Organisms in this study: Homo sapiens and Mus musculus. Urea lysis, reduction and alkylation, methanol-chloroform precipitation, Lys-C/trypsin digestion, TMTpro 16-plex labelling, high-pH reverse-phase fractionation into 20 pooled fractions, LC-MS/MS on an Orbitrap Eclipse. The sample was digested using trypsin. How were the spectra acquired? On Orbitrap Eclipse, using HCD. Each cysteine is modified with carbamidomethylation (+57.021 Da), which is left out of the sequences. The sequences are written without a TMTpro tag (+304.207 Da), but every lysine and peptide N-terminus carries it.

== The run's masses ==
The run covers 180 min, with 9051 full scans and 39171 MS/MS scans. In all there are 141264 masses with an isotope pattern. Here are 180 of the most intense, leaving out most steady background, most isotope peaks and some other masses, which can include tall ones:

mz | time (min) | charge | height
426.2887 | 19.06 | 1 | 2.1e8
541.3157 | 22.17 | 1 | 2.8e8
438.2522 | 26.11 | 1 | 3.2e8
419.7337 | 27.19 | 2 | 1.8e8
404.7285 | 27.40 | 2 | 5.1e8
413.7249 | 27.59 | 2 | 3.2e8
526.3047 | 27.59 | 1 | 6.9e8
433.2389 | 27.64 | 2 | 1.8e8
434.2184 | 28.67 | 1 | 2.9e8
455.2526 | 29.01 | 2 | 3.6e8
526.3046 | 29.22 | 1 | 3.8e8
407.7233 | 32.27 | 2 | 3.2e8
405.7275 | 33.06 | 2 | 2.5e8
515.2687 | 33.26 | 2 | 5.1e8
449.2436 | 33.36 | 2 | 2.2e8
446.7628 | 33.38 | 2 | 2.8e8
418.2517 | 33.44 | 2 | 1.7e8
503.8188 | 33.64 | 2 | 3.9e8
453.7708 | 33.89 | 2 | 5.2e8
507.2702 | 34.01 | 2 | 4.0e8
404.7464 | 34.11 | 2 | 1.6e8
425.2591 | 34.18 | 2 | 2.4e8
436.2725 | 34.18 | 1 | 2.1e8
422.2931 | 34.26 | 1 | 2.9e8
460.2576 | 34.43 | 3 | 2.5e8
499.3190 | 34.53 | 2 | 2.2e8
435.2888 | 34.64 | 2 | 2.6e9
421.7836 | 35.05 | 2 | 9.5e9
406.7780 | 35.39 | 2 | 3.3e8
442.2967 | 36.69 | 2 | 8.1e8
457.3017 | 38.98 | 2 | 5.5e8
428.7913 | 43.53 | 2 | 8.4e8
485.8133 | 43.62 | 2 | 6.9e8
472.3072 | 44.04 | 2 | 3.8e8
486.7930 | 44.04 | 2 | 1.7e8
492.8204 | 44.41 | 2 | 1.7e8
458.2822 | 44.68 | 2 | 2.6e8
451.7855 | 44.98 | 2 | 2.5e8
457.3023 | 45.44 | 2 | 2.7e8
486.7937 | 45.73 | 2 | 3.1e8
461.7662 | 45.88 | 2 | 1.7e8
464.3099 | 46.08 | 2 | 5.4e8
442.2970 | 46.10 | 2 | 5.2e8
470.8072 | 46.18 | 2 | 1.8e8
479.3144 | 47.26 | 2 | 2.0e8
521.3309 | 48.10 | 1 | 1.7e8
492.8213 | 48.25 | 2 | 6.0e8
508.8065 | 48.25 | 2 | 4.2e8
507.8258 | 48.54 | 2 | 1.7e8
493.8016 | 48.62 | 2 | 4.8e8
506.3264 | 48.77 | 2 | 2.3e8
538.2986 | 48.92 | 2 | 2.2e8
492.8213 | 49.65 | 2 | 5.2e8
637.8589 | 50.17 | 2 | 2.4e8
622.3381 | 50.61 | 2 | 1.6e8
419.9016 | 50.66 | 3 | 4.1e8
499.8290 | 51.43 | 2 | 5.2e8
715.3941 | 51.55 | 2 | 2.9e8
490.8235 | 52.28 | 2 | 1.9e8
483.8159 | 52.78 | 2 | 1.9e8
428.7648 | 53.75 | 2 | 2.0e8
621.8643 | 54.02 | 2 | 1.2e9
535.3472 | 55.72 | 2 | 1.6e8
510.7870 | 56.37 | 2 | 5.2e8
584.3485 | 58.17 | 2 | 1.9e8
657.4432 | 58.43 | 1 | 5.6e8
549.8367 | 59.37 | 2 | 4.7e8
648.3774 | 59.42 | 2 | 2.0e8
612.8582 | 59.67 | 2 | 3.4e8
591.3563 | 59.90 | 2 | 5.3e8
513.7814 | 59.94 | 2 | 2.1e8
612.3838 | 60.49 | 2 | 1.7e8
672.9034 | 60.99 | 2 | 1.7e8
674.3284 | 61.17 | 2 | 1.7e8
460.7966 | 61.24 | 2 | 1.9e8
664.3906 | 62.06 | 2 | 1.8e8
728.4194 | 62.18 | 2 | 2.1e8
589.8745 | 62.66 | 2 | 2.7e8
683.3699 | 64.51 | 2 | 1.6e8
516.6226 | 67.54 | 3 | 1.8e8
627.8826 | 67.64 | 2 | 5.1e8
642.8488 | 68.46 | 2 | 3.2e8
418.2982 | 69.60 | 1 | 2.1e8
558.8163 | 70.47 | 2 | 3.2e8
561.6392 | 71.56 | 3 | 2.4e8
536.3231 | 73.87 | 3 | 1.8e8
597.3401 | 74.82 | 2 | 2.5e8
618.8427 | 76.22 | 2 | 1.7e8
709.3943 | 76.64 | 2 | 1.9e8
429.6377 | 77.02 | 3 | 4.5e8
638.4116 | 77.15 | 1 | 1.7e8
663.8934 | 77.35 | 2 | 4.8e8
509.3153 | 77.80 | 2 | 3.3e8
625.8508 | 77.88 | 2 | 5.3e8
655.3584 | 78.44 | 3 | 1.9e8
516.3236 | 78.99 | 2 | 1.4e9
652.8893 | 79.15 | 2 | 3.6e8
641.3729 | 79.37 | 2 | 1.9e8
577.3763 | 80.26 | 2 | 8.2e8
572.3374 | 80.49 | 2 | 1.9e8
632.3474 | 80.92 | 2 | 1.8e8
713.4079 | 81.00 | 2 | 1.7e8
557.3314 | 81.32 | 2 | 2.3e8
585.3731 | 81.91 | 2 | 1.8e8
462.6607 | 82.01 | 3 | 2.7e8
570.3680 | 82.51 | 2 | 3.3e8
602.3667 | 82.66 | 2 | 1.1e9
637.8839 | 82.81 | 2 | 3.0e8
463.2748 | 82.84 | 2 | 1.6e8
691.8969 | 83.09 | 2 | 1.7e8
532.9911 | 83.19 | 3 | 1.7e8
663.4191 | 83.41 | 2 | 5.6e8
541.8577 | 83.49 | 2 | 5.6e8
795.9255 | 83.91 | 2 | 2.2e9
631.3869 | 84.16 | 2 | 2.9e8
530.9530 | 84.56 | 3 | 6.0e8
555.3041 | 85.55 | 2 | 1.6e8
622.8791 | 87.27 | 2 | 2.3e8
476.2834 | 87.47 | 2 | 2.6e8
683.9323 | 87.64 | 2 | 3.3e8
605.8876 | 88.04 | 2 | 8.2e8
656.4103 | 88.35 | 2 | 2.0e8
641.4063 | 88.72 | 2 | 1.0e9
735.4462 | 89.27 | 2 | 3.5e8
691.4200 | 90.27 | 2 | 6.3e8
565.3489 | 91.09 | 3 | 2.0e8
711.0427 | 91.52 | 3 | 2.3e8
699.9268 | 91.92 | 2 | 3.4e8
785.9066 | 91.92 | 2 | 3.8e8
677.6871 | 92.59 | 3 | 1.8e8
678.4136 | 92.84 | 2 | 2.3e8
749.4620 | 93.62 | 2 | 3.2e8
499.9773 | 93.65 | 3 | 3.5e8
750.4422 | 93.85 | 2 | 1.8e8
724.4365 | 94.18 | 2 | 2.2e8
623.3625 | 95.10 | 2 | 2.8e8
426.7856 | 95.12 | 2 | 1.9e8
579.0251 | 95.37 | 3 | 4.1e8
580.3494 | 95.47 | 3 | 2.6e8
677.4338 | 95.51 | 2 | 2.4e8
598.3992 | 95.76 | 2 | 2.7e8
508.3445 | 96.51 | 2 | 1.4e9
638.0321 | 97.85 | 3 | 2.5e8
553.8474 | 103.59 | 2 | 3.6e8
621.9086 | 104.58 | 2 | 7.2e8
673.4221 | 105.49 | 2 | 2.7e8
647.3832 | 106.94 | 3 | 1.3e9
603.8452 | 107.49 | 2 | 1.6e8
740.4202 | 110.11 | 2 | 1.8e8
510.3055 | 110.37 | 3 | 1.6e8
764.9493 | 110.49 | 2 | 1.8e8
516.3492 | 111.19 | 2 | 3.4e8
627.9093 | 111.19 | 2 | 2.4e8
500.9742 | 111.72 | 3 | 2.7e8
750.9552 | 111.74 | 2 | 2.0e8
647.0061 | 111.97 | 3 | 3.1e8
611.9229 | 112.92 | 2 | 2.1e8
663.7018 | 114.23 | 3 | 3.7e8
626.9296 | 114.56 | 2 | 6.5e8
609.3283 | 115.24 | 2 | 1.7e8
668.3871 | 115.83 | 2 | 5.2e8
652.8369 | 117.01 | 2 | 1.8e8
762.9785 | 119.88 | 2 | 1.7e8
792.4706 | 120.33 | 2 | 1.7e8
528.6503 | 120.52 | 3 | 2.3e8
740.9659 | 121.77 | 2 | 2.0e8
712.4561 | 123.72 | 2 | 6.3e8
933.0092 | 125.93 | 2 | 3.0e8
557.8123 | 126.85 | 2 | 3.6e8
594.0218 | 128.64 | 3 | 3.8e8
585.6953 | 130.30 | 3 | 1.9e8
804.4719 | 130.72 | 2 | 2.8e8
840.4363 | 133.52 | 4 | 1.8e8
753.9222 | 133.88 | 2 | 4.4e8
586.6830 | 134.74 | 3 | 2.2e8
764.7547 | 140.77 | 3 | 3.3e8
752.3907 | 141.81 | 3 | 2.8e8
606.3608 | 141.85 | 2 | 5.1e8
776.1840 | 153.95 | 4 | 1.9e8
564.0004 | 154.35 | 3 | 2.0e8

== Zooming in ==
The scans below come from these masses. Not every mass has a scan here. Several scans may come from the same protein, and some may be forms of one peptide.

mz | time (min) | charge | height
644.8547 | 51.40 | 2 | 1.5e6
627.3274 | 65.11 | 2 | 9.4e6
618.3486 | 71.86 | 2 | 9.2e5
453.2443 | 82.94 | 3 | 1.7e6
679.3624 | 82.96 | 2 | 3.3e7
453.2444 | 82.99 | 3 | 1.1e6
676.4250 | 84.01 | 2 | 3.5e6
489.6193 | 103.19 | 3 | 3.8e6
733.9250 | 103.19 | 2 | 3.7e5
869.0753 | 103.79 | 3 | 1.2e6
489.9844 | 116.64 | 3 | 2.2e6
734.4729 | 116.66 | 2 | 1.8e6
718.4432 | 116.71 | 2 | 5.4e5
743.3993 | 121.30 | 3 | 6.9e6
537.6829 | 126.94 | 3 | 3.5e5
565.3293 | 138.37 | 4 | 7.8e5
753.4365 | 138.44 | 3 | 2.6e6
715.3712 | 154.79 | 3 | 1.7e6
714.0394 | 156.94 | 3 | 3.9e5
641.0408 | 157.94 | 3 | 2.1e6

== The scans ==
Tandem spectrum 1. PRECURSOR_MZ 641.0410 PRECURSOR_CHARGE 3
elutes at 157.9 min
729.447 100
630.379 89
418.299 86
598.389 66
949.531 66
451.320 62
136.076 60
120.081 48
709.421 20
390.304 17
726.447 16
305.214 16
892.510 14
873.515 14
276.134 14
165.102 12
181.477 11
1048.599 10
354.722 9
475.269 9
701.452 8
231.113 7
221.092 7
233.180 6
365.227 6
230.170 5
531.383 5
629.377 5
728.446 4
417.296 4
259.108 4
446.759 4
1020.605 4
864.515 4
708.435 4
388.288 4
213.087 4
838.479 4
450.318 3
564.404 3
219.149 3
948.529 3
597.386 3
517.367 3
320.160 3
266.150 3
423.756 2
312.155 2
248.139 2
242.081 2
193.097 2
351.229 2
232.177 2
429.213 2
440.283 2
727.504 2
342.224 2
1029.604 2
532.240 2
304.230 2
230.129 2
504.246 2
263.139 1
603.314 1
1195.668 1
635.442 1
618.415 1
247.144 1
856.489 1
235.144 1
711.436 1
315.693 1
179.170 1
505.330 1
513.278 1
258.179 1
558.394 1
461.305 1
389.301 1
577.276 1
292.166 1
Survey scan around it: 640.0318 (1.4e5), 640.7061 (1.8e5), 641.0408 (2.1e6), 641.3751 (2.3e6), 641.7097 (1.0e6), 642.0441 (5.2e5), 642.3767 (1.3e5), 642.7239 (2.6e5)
Leading candidate: LPDVYGVFQFK
Match confidence: high
Other candidates: none in contention
Protein: Dolichyl-diphosphooligosaccharide--protein glycosyltransferase 48 kDa subunit (Ddost, O54734)
Fragment matches: 120.081 imm. F | 136.076 imm. Y | 193.097 internal YG-CO | 213.087 internal PD | 219.149 internal VF-CO | 221.092 internal YG | 235.144 internal VY-CO | 247.144 internal VF | 248.139 internal FQ-CO | 263.139 internal VY | 276.134 internal FQ | 305.214 tag ion | 312.155 internal PDV | 320.160 internal VYG | 390.304 a1 | 418.299 b1 | 451.320 y1 | 532.240 internal PDVYG | 598.389 y2 | 630.379 b3 | 701.452 a4 | 708.435 y3-H2O | 709.421 y3-NH3 | 711.436 b4-H2O | 726.447 y3 | 729.447 b4 | 856.489 y4-NH3 | 864.515 a5 | 873.515 y4 | 892.510 b5 | 949.531 b6 | 1020.605 a7 | 1029.604 y6 | 1048.599 b7 | 1195.668 b8

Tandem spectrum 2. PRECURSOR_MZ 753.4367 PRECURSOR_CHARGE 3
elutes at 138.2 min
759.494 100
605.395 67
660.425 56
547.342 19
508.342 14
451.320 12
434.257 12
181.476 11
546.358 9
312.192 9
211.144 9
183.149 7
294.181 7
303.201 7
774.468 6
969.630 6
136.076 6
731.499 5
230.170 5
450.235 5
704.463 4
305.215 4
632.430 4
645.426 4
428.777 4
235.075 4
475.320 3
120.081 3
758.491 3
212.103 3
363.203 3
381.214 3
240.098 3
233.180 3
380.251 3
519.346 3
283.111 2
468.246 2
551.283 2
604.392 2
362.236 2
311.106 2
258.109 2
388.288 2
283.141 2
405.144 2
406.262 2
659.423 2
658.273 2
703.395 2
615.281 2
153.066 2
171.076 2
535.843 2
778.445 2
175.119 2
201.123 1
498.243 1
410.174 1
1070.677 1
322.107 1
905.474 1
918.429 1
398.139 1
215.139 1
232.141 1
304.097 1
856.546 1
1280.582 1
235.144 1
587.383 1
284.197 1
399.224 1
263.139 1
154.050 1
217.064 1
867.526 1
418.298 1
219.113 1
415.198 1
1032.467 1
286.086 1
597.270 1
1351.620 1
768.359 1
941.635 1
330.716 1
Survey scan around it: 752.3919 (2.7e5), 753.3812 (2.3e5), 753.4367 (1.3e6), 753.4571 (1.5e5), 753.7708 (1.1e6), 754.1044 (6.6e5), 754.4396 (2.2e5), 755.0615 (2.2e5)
Leading candidate: ELLVPLTSSM[Oxidation]YVPGK
Match confidence: high
Other candidates: none in contention
Protein: Prefoldin subunit 5 (Pfdn5, Q9WU28)
Fragment matches: 136.076 imm. Y | 183.149 internal PL-CO | 211.144 internal PL | 215.139 internal LT | 217.064 internal SM[Oxidation]-H2O | 235.075 internal SM[Oxidation] | 235.144 internal YV-CO | 263.139 internal YV | 283.111 internal M[Oxidation]Y-CO | 294.181 internal PLT-H2O | 303.201 y3^2+ | 304.097 internal SSM[Oxidation]-H2O | 305.215 tag ion | 311.106 internal M[Oxidation]Y | 312.192 internal PLT | 322.107 internal SSM[Oxidation] | 398.139 internal SM[Oxidation]Y | 399.224 internal PLTS | 406.262 a1 | 410.174 internal M[Oxidation]YV | 434.257 b1 | 451.320 y1 | 508.342 y2 | 519.346 a2 | 547.342 b2 | 587.383 y3-H2O | 605.395 y3 | 632.430 a3 | 660.425 b3 | 704.463 y4 | 731.499 a4 | 759.494 b4 | 856.546 b5 | 867.526 y5 | 941.635 a6 | 969.630 b6 | 1070.677 b7

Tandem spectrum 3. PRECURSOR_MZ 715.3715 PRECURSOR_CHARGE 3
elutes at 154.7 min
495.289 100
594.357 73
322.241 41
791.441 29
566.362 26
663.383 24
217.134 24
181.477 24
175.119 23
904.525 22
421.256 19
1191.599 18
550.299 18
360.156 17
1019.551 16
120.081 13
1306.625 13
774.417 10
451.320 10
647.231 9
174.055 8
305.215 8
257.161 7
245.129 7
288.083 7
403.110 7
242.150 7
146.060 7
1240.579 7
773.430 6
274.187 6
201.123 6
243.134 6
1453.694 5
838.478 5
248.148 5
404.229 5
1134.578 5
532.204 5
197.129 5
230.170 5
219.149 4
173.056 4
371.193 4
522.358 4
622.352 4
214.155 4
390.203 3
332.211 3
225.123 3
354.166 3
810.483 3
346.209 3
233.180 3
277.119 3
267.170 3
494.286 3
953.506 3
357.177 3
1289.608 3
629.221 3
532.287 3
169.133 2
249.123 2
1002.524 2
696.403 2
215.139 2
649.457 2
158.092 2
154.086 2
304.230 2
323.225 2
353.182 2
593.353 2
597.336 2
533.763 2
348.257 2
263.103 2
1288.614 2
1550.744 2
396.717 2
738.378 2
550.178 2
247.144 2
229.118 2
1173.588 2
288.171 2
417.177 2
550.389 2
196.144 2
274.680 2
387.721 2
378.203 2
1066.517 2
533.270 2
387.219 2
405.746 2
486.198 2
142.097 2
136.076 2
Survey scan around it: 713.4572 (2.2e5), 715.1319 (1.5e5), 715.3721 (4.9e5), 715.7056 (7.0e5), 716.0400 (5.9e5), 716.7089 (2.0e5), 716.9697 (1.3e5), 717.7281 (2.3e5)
Leading candidate: W[Trp->Kynurenin]VPFDGDDIQLEFVR
Match confidence: fairly high
Other candidates: none in contention
Protein: Dolichyl-diphosphooligosaccharide--protein glycosyltransferase 48 kDa subunit (Ddost, O54734)
Fragment matches: 120.081 imm. F | 158.092 y1-NH3 | 169.133 internal VP-CO | 173.056 internal DG | 175.119 y1 | 197.129 internal VP | 201.123 internal DI-CO | 214.155 internal IQ-CO | 215.139 internal LE-CO | 217.134 internal PF-CO | 219.149 internal FV-CO | 225.123 internal LE-H2O | 229.118 internal DI | 242.150 internal IQ | 243.134 internal LE | 245.129 internal PF | 247.144 internal FV | 249.123 internal EF-CO | 257.161 y2-NH3 | 263.103 internal FD | 274.187 y2 | 277.119 internal EF | 288.083 internal DGD | 305.215 tag ion | 353.182 internal QLE-H2O | 357.177 internal DIQ | 360.156 internal PFD | 371.193 internal QLE | 387.219 y6-H2O^2+ | 390.203 internal LEF | 403.110 internal DGDD | 404.229 y3-NH3 | 417.177 internal PFDG | 421.256 y3 | 495.289 b1 | 532.204 internal PFDGD | 532.287 y4-H2O | 533.270 y4-NH3 | 550.299 y4 | 566.362 a2 | 594.357 b2 | 647.231 internal PFDGDD | 663.383 y5 | 773.430 y6-H2O | 774.417 y6-NH3 | 791.441 y6 | 810.483 a4 | 838.478 b4 | 904.525 y7 | 953.506 b5 | 1002.524 y8-NH3 | 1019.551 y8 | 1134.578 y9 | 1173.588 y10-H2O | 1191.599 y10 | 1240.579 b8 | 1288.614 y11-H2O | 1289.608 y11-NH3 | 1306.625 y11 | 1453.694 y12 | 1550.744 y13

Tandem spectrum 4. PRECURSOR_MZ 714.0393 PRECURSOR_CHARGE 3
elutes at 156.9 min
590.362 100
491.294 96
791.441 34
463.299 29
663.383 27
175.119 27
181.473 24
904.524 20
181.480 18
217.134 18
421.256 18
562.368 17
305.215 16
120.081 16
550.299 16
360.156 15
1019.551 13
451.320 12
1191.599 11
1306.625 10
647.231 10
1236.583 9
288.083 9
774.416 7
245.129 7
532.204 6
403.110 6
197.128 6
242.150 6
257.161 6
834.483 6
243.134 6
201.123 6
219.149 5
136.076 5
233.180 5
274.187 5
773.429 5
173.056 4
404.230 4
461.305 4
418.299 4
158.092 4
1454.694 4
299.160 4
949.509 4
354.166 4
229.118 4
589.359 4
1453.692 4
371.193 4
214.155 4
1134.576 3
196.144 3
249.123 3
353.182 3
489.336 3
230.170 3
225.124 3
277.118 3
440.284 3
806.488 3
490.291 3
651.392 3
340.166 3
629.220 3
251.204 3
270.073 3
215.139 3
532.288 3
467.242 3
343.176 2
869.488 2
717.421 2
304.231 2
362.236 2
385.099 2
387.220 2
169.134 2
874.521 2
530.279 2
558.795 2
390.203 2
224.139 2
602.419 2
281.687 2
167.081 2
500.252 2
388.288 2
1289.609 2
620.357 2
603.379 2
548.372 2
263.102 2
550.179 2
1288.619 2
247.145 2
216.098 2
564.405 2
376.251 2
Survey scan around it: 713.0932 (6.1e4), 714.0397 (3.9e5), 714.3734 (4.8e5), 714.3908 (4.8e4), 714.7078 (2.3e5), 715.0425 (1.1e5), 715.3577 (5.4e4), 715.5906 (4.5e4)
Relative to scan 3, this peptide measures about 4.00 Da lighter. The peaks in common include that scan's y5, y6, y7, y8, y9, y10, y11 and y12. Shifted by that mass: that scan's b1 to 491.294, b2 to 590.362, b4 to 834.483, b5 to 949.509, b8 to 1236.583.
Leading candidate: WVPFDGDDIQLEFVR
Match confidence: high
Other candidates: none in contention
Protein: Dolichyl-diphosphooligosaccharide--protein glycosyltransferase 48 kDa subunit (Ddost, O54734)
Fragment matches: 120.081 imm. F | 158.092 y1-NH3 | 169.134 internal VP-CO | 173.056 internal DG | 175.119 y1 | 197.128 internal VP | 201.123 internal DI-CO | 214.155 internal IQ-CO | 215.139 internal LE-CO | 217.134 internal PF-CO | 219.149 internal FV-CO | 225.124 internal LE-H2O | 229.118 internal DI | 242.150 internal IQ | 243.134 internal LE | 245.129 internal PF | 247.145 internal FV | 249.123 internal EF-CO | 257.161 y2-NH3 | 263.102 internal FD | 274.187 y2 | 277.118 internal EF | 288.083 internal DGD | 305.215 tag ion | 353.182 internal QLE-H2O | 360.156 internal PFD | 371.193 internal QLE | 387.220 y6-H2O^2+ | 390.203 internal LEF | 403.110 internal DGDD | 404.230 y3-NH3 | 421.256 y3 | 463.299 a1 | 491.294 b1 | 532.204 internal PFDGD | 532.288 y4-H2O | 550.299 y4 | 562.368 a2 | 590.362 b2 | 647.231 internal PFDGDD | 663.383 y5 | 773.429 y6-H2O | 774.416 y6-NH3 | 791.441 y6 | 806.488 a4 | 834.483 b4 | 904.524 y7 | 949.509 b5 | 1019.551 y8 | 1134.576 y9 | 1191.599 y10 | 1236.583 b8 | 1288.619 y11-H2O | 1289.609 y11-NH3 | 1306.625 y11 | 1453.692 y12 | 1454.694 y12 13C

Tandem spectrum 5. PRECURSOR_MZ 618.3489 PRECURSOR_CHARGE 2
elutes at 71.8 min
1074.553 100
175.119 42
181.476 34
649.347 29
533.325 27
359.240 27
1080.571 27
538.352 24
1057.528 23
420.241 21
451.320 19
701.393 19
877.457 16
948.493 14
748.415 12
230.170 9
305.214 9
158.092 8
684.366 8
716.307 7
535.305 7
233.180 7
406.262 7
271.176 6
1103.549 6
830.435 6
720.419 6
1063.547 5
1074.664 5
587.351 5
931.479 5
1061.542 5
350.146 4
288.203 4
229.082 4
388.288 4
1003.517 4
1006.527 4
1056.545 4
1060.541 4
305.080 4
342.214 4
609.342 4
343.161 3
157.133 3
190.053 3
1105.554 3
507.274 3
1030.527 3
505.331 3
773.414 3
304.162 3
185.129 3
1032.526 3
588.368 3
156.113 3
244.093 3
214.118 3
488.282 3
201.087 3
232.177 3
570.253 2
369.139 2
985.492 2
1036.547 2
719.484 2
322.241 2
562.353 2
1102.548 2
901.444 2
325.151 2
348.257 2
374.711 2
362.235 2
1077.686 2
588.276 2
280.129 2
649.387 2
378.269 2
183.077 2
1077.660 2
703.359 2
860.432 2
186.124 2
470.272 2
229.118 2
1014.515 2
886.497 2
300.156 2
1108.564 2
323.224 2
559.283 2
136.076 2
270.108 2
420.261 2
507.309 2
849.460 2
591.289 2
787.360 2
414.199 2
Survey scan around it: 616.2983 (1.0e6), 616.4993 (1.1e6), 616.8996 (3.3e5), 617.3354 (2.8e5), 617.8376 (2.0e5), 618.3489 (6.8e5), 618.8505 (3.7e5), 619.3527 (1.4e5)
Leading candidate: TENVEALR
Match confidence: high
Other candidates: none in contention
Protein: Cholesterol transporter ABCA5 (Abca5, Q8K448)
Fragment matches: 158.092 y1-NH3 | 175.119 y1 | 271.176 y2-NH3 | 288.203 y2 | 300.156 internal VEA | 305.214 tag ion | 325.151 internal ENV-H2O | 342.214 y3-NH3 | 343.161 internal ENV | 359.240 y3 | 378.269 a1 | 406.262 b1 | 414.199 internal NVEA | 470.272 y4-H2O | 488.282 y4 | 507.309 a2 | 535.305 b2 | 587.351 y5 | 609.342 prec-H2O^2+ | 649.347 b3 | 684.366 y6-NH3 | 701.393 y6 | 720.419 a4 | 748.415 b4 | 830.435 y7 | 849.460 a5 | 860.432 b5-NH3 | 877.457 b5 | 948.493 b6

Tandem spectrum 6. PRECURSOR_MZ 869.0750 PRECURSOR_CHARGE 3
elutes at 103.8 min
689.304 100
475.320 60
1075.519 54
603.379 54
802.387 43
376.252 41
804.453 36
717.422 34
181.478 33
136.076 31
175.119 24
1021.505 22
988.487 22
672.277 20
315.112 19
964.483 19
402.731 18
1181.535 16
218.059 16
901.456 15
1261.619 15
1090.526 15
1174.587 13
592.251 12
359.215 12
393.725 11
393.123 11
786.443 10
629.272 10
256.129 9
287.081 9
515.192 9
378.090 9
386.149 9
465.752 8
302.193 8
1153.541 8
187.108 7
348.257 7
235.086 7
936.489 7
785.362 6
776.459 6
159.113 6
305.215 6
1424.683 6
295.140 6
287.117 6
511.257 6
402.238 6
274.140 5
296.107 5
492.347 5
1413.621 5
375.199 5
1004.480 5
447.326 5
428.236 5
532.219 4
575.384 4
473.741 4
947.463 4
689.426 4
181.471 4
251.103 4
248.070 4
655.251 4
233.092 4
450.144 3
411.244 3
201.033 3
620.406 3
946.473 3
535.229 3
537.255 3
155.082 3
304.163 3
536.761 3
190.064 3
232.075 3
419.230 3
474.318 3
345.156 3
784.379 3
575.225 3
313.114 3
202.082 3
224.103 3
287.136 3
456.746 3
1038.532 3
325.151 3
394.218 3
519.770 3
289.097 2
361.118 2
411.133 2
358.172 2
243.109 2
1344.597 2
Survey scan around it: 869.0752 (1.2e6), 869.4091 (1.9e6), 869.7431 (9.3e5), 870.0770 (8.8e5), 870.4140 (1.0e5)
Leading candidate: AVQNSCGCYSVSSVLPGCAER
Match confidence: high
Other candidates: none in contention
Protein: Ig-like domain-containing protein (Q9DCD9)
Fragment matches: 136.076 imm. Y | 155.082 internal PG | 159.113 internal SV-CO | 175.119 y1 | 187.108 internal SV | 190.064 internal CG-CO | 202.082 internal NS | 218.059 internal CG | 232.075 internal CA | 233.092 internal YS-H2O | 243.109 internal QN | 248.070 internal SC | 251.103 internal YS | 256.129 internal SVS-H2O | 274.140 internal SVS | 287.136 y2-NH3 | 289.097 internal GCA | 304.163 y2 | 305.215 tag ion | 315.112 internal PGC | 345.156 y6^2+ | 348.257 a1 | 358.172 y3-NH3 | 361.118 internal CAE | 375.199 y3 | 376.252 b1 | 378.090 internal CGC | 386.149 internal PGCA | 393.123 internal CYS-H2O | 411.133 internal CYS | 447.326 a2 | 475.320 b2 | 515.192 internal PGCAE | 535.229 y4 | 575.225 y5-NH3 | 575.384 a3 | 592.251 y5 | 603.379 b3 | 672.277 y6-NH3 | 689.304 y6 | 689.426 a4 | 717.422 b4 | 776.459 a5 | 784.379 y7-H2O | 785.362 y7-NH3 | 786.443 b5-H2O | 802.387 y7 | 804.453 b5 | 901.456 y8 | 936.489 a6 | 946.473 b6-H2O | 947.463 b6-NH3 | 964.483 b6 | 988.487 y9 | 1004.480 b7-NH3 | 1021.505 b7 | 1075.519 y10 | 1153.541 a8 | 1174.587 y11 | 1181.535 b8 | 1261.619 y12 | 1344.597 b9 | 1413.621 b10-H2O | 1424.683 y13

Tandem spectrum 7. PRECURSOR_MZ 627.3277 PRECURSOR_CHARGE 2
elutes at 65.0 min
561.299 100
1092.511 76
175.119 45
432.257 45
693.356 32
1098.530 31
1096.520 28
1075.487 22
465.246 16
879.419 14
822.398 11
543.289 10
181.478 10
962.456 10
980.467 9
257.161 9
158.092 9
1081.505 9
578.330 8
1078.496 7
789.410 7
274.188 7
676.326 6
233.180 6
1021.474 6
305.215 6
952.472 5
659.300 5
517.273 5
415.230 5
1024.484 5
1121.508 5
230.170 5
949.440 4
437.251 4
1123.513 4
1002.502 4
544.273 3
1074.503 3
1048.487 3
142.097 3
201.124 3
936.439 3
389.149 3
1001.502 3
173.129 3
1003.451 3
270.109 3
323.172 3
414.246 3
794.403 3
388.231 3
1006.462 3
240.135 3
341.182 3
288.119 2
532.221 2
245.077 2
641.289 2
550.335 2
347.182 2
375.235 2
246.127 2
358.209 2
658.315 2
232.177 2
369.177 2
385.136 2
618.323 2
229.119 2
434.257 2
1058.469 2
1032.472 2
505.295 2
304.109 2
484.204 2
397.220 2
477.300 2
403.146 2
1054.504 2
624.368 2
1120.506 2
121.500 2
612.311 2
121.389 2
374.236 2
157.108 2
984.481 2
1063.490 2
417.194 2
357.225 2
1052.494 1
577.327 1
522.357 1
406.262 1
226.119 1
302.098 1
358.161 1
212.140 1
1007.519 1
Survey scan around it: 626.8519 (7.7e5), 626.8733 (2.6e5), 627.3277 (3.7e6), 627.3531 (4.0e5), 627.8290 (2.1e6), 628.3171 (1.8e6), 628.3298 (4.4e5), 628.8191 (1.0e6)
Leading candidate: CLDEGTVR
Match confidence: high
Other candidates: none in contention
Protein: Centromere protein V (Cenpv, Q9CXS4) (or a close relative)
Fragment matches: 157.108 y1-H2O | 158.092 y1-NH3 | 173.129 internal TV-CO | 175.119 y1 | 201.124 internal TV | 229.119 internal LD | 245.077 internal DE | 257.161 y2-NH3 | 270.109 internal EGT-H2O | 274.188 y2 | 288.119 internal EGT | 302.098 internal DEG | 305.215 tag ion | 357.225 y3-H2O | 358.161 internal LDE | 358.209 y3-NH3 | 375.235 y3 | 403.146 internal DEGT | 414.246 y4-H2O | 415.230 y4-NH3 | 432.257 y4 | 437.251 a1 | 465.246 b1 | 543.289 y5-H2O | 544.273 y5-NH3 | 550.335 a2 | 561.299 y5 | 578.330 b2 | 618.323 prec-H2O^2+ | 658.315 y6-H2O | 659.300 y6-NH3 | 676.326 y6 | 693.356 b3 | 789.410 y7 | 794.403 a4 | 822.398 b4 | 879.419 b5 | 952.472 a6 | 962.456 b6-H2O | 980.467 b6

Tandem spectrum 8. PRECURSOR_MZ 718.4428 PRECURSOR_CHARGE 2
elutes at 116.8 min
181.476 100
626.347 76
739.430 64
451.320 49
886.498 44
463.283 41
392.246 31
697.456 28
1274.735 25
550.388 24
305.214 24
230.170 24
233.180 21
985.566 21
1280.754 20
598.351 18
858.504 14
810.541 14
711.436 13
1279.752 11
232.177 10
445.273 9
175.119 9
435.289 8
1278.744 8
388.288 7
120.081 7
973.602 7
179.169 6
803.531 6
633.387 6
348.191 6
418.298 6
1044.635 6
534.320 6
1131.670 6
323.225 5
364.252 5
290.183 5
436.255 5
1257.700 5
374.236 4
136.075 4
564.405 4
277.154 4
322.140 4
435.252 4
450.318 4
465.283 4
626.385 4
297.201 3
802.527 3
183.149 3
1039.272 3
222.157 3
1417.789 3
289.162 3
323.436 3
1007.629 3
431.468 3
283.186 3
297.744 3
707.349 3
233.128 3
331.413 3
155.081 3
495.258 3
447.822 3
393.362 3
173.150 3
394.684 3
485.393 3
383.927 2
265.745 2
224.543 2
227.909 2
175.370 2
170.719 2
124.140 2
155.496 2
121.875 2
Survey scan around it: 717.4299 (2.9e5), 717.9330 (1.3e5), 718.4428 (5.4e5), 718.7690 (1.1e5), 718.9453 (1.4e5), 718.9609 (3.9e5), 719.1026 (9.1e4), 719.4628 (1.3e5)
Leading candidate: SAYLFVK
Match confidence: high
Other candidates: none in contention
Protein: PDZ domain-containing protein 8 (Pdzd8, B9EJ80)
Fragment matches: 120.081 imm. F | 136.075 imm. Y | 277.154 internal YL | 305.214 tag ion | 348.191 internal AYL | 364.252 a1 | 392.246 b1 | 435.289 a2 | 445.273 b2-H2O | 451.320 y1 | 463.283 b2 | 495.258 internal AYLF | 550.388 y2 | 598.351 a3 | 626.347 b3 | 697.456 y3 | 711.436 a4 | 739.430 b4 | 810.541 y4 | 858.504 a5 | 886.498 b5 | 973.602 y5 | 985.566 b6 | 1044.635 y6

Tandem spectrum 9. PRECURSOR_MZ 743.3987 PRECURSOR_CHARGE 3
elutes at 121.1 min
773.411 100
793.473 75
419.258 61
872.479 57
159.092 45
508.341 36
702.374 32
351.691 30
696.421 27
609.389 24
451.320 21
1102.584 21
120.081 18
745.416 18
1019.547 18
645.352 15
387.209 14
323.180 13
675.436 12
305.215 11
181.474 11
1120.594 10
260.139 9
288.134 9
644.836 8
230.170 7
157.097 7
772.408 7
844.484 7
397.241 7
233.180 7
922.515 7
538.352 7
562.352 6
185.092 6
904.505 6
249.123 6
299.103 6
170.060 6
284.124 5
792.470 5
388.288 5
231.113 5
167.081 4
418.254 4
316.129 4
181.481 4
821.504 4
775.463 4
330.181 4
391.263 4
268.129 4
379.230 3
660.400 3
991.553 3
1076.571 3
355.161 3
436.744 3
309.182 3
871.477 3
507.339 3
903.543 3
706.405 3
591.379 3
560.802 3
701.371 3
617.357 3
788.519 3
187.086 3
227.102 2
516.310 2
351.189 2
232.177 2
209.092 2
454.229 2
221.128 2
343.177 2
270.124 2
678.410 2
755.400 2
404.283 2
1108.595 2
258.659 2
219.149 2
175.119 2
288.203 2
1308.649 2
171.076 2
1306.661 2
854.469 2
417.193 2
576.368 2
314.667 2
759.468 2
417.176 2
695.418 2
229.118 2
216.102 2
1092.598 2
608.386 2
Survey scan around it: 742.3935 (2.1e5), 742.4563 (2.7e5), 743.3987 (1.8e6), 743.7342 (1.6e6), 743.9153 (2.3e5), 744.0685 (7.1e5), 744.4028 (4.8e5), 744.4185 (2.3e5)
Leading candidate: NPEGAVFTWEPSTGK
Match confidence: high
Other candidates: none in contention
Protein: Ig-like domain-containing protein (Q9DCD9)
Fragment matches: 120.081 imm. F | 157.097 internal PS-CO | 159.092 imm. W | 167.081 internal PS-H2O | 185.092 internal PS | 209.092 internal PE-H2O | 221.128 internal FT-CO | 227.102 internal PE | 231.113 internal FT-H2O | 249.123 internal FT | 260.139 internal TW-CO | 270.124 internal TW-H2O | 284.124 internal PEG | 288.134 internal TW | 305.215 tag ion | 316.129 internal WE | 355.161 internal PEGA | 391.263 a1 | 397.241 y5^2+ | 417.176 internal TWE | 419.258 b1 | 451.320 y1 | 454.229 internal PEGAV | 508.341 y2 | 516.310 b2 | 591.379 y3-H2O | 609.389 y3 | 617.357 a3 | 645.352 b3 | 678.410 y4-H2O | 696.421 y4 | 702.374 b4 | 745.416 a5 | 755.400 b5-H2O | 773.411 b5 | 775.463 y5-H2O | 793.473 y5 | 844.484 a6 | 854.469 b6-H2O | 872.479 b6 | 904.505 y6-H2O | 922.515 y6 | 991.553 a7 | 1019.547 b7 | 1092.598 a8 | 1102.584 b8-H2O | 1108.595 y7 | 1120.594 b8

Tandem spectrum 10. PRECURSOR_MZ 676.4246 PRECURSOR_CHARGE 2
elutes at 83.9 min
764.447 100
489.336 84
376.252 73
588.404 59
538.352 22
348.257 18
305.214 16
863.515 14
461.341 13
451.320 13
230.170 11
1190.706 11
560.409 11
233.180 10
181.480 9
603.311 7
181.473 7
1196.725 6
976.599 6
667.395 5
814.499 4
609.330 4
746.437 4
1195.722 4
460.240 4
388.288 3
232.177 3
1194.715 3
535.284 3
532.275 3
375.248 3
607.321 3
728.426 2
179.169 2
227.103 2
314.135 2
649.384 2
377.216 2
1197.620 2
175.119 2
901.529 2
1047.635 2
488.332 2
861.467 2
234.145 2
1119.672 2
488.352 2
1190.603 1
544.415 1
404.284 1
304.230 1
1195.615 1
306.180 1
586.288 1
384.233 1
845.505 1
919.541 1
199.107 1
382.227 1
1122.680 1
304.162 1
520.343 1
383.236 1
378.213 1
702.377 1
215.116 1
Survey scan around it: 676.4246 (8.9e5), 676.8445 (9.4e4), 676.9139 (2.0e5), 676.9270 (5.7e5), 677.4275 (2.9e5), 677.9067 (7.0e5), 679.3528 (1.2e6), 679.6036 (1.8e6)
Leading candidate: AIVPESK
Match confidence: high
Other candidates: none in contention
Protein: Phospholipid phosphatase 3 (Plpp3, Q99JY8)
Fragment matches: 199.107 internal PE-CO | 227.103 internal PE | 305.214 tag ion | 314.135 internal PES | 348.257 a1 | 376.252 b1 | 451.320 y1 | 461.341 a2 | 489.336 b2 | 520.343 y2-H2O | 538.352 y2 | 560.409 a3 | 588.404 b3 | 649.384 y3-H2O | 667.395 y3 | 746.437 y4-H2O | 764.447 y4 | 814.499 b5 | 845.505 y5-H2O | 863.515 y5 | 901.529 b6 | 976.599 y6

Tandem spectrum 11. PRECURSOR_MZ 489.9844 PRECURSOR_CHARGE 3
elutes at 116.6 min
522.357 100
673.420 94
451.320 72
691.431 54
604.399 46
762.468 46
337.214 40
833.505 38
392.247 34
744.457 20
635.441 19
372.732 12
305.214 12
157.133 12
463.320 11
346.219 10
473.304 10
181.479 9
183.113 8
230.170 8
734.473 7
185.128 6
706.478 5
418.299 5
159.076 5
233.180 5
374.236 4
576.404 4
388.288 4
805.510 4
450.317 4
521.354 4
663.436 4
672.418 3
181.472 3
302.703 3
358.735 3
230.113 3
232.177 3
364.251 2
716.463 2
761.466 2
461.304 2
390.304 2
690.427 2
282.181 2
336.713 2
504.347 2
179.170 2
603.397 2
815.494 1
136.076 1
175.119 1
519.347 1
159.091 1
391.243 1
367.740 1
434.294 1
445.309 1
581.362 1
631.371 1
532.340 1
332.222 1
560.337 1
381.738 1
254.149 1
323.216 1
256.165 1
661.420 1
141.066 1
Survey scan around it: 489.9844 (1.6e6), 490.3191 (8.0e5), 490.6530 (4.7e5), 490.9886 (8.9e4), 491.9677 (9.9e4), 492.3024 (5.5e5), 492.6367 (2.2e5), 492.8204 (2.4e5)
Leading candidate: SVLSAALAK
Match confidence: high
Other candidates: none in contention
Protein: PDZ domain-containing protein 8 (Pdzd8, B9EJ80)
Fragment matches: 141.066 internal SA-H2O | 157.133 internal AL-CO | 159.076 internal SA | 185.128 internal AL | 230.113 internal SAA | 256.165 internal AAL | 305.214 tag ion | 364.251 a1 | 392.247 b1 | 434.294 y1-NH3 | 451.320 y1 | 463.320 a2 | 473.304 b2-H2O | 504.347 y2-H2O | 522.357 y2 | 576.404 a3 | 604.399 b3 | 635.441 y3 | 663.436 a4 | 673.420 b4-H2O | 691.431 b4 | 706.478 y4 | 734.473 prec^2+ | 744.457 b5-H2O | 762.468 b5 | 805.510 a6 | 815.494 b6-H2O | 833.505 b6

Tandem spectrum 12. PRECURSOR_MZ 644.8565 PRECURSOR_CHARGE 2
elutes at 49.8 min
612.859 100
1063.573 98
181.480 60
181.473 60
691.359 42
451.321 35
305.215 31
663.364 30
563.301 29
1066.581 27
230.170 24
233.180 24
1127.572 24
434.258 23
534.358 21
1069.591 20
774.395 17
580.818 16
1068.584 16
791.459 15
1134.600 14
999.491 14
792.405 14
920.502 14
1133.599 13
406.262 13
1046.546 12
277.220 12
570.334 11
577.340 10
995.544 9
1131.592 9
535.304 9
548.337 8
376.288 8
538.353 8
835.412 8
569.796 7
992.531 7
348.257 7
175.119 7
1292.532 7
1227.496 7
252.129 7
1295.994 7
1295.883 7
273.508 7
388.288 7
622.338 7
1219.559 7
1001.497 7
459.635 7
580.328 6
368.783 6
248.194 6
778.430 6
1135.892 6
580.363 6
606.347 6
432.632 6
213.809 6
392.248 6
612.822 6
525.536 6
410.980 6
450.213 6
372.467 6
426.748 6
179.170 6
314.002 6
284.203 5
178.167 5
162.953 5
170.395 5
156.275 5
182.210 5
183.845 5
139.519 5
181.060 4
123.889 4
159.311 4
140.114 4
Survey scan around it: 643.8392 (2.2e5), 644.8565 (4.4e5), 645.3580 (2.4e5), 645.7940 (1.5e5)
Leading candidate: unknown

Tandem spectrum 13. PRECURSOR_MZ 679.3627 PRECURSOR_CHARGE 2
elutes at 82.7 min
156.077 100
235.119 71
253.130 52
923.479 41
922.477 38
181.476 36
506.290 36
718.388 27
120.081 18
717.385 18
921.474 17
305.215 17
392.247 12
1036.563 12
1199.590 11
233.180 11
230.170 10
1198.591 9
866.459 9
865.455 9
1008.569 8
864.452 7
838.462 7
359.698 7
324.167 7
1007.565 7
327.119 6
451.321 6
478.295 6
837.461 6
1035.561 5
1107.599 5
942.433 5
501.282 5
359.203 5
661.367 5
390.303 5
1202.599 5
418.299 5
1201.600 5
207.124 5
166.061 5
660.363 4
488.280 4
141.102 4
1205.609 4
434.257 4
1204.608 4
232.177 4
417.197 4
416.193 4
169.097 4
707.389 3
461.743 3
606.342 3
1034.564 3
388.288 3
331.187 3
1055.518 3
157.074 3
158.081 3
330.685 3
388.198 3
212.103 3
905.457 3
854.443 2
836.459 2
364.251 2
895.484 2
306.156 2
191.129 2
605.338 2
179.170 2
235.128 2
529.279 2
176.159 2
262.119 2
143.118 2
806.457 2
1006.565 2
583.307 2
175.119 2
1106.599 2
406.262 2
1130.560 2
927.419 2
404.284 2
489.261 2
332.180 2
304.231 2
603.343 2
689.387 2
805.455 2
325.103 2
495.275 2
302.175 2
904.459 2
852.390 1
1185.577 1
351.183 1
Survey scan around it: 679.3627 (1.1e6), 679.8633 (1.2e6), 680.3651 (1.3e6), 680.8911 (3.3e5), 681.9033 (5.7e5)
Leading candidate: SNPGGFGIAPH
Match confidence: high
Other candidates: none in contention
Protein: Centromere protein V (Cenpv, Q9CXS4)
Fragment matches: 120.081 imm. F | 156.077 y1 | 212.103 internal PGG | 235.119 y2-H2O | 253.130 y2 | 262.119 internal GGF | 305.215 tag ion | 306.156 y3-H2O | 324.167 y3 | 364.251 a1 | 392.247 b1 | 416.193 internal PGGFG | 478.295 a2 | 488.280 b2-H2O | 489.261 b2-NH3 | 506.290 b2 | 529.279 internal PGGFGI | 603.343 b3 | 660.363 b4 | 689.387 a5 | 717.385 b5 | 836.459 a6 | 864.452 b6 | 921.474 b7 | 1006.565 a8 | 1034.564 b8

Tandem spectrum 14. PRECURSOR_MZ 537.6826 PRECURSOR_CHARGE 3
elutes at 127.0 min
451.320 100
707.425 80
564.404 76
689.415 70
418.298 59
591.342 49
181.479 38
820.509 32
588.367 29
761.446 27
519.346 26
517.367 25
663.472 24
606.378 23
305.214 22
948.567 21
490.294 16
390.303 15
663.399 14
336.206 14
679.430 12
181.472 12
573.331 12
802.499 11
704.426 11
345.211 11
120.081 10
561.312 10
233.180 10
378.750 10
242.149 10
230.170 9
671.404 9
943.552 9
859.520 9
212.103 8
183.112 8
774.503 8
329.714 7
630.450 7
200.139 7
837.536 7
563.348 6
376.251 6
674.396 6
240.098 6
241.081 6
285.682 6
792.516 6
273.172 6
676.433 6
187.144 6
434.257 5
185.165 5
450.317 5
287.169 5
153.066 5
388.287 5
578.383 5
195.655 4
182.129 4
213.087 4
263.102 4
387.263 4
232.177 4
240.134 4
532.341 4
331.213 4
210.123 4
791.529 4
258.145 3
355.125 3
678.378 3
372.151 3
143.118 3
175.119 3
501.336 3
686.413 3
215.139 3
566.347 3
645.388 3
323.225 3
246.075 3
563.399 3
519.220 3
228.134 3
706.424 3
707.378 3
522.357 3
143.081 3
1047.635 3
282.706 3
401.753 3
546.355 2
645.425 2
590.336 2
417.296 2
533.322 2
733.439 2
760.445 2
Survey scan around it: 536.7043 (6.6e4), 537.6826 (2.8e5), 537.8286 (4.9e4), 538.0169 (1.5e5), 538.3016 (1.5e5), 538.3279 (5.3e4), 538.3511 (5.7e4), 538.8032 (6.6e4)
Leading candidate: ITSTLQVLK
Match confidence: high
Other candidates: none in contention
Protein: PDZ domain-containing protein 8 (Pdzd8, B9EJ80)
Fragment matches: 187.144 internal TL-CO | 200.139 internal QV-CO | 215.139 internal TL | 228.134 internal QV | 242.149 internal LQ | 282.706 y2^2+ | 305.214 tag ion | 390.303 a1 | 418.298 b1 | 451.320 y1 | 501.336 b2-H2O | 519.346 b2 | 564.404 y2 | 578.383 a3 | 588.367 b3-H2O | 606.378 b3 | 663.472 y3 | 679.430 a4 | 689.415 b4-H2O | 707.425 b4 | 774.503 y4-NH3 | 791.529 y4 | 792.516 a5 | 802.499 b5-H2O | 820.509 b5 | 948.567 b6 | 1047.635 b7

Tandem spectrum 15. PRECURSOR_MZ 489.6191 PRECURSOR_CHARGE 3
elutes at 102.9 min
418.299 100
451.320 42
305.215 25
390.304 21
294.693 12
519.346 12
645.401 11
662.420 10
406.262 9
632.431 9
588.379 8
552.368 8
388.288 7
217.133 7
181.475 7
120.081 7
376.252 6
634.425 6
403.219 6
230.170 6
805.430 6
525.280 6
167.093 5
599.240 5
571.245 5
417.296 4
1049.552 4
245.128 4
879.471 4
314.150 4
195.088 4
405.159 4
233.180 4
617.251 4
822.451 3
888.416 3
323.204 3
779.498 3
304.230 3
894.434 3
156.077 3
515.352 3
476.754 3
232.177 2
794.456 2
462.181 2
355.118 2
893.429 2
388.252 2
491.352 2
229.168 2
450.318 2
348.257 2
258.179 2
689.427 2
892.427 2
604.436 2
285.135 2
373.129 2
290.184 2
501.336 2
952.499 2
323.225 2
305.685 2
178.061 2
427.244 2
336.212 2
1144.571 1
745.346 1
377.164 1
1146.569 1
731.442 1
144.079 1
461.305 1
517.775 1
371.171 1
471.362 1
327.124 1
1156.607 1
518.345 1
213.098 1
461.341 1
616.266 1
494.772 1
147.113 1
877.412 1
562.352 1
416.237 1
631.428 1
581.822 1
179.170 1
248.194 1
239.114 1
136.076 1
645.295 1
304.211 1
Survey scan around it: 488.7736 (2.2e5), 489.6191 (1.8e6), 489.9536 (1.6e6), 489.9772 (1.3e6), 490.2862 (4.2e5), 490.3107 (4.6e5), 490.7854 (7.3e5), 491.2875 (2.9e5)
Leading candidate: LPFCGHK
Match confidence: high
Other candidates: none in contention
Protein: WD repeat domain phosphoinositide-interacting protein 2 (Wipi2, Q80W47)
Fragment matches: 120.081 imm. F | 167.093 internal GH-CO | 195.088 internal GH | 217.133 internal PF-CO | 245.128 internal PF | 294.693 y2^2+ | 305.215 tag ion | 323.204 y3^2+ | 355.118 internal CGH | 390.304 a1 | 403.219 y4^2+ | 405.159 internal PFC | 418.299 b1 | 451.320 y1 | 462.181 internal PFCG | 476.754 y5^2+ | 515.352 b2 | 525.280 y6^2+ | 588.379 y2 | 599.240 internal PFCGH | 634.425 a3 | 645.401 y3 | 662.420 b3 | 794.456 a4 | 805.430 y4 | 822.451 b4 | 879.471 b5 | 952.499 y5 | 1049.552 y6

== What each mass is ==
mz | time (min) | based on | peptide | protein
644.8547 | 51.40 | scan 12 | unassigned | -
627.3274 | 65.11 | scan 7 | CLDEGTVR | Cenpv (or a close relative)
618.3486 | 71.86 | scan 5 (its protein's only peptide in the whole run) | TENVEALR | Abca5 (rests on one peptide)
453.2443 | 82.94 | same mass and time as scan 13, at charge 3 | SNPGGFGIAPH | Cenpv
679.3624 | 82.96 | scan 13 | SNPGGFGIAPH | Cenpv
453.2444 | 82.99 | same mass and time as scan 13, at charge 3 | SNPGGFGIAPH | Cenpv
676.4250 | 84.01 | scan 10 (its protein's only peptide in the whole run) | AIVPESK | Plpp3 (rests on one peptide)
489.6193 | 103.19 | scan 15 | LPFCGHK | Wipi2
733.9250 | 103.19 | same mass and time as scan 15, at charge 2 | LPFCGHK | Wipi2
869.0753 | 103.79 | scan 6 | AVQNSCGCYSVSSVLPGCAER | Ig-like domain-containing protein (Q9DCD9)
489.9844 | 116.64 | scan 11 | SVLSAALAK | Pdzd8
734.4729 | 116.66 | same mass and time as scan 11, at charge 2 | SVLSAALAK | Pdzd8
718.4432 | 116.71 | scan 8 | SAYLFVK | Pdzd8
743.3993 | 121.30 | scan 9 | NPEGAVFTWEPSTGK | Ig-like domain-containing protein (Q9DCD9)
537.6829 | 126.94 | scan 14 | ITSTLQVLK | Pdzd8
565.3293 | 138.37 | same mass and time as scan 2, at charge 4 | ELLVPLTSSM[Oxidation]YVPGK | Pfdn5
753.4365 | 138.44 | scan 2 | ELLVPLTSSM[Oxidation]YVPGK | Pfdn5
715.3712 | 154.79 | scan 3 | W[Trp->Kynurenin]VPFDGDDIQLEFVR | Ddost
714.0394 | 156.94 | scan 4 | WVPFDGDDIQLEFVR | Ddost
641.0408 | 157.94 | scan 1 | LPDVYGVFQFK | Ddost

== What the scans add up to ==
- Scans 1, 3 and 4: 2 peptides of Dolichyl-diphosphooligosaccharide--protein glycosyltransferase 48 kDa subunit (Ddost, O54734). These scans cover residues 330-344 and 366-376 of its 441 residues.
- Scans 6 and 9: 2 peptides of Ig-like domain-containing protein (Q9DCD9). These scans cover residues 227-241 and 248-268 of its 426 residues.
- Scans 7 and 13: 2 peptides of Centromere protein V (Cenpv, Q9CXS4). These scans cover residues 206-224 of its 252 residues. 1 of the peptides could also come from a close relative.
- Scans 8, 11 and 14: 3 peptides of PDZ domain-containing protein 8 (Pdzd8, B9EJ80). These scans cover residues 214-220, 423-431 and 1064-1072 of its 1147 residues.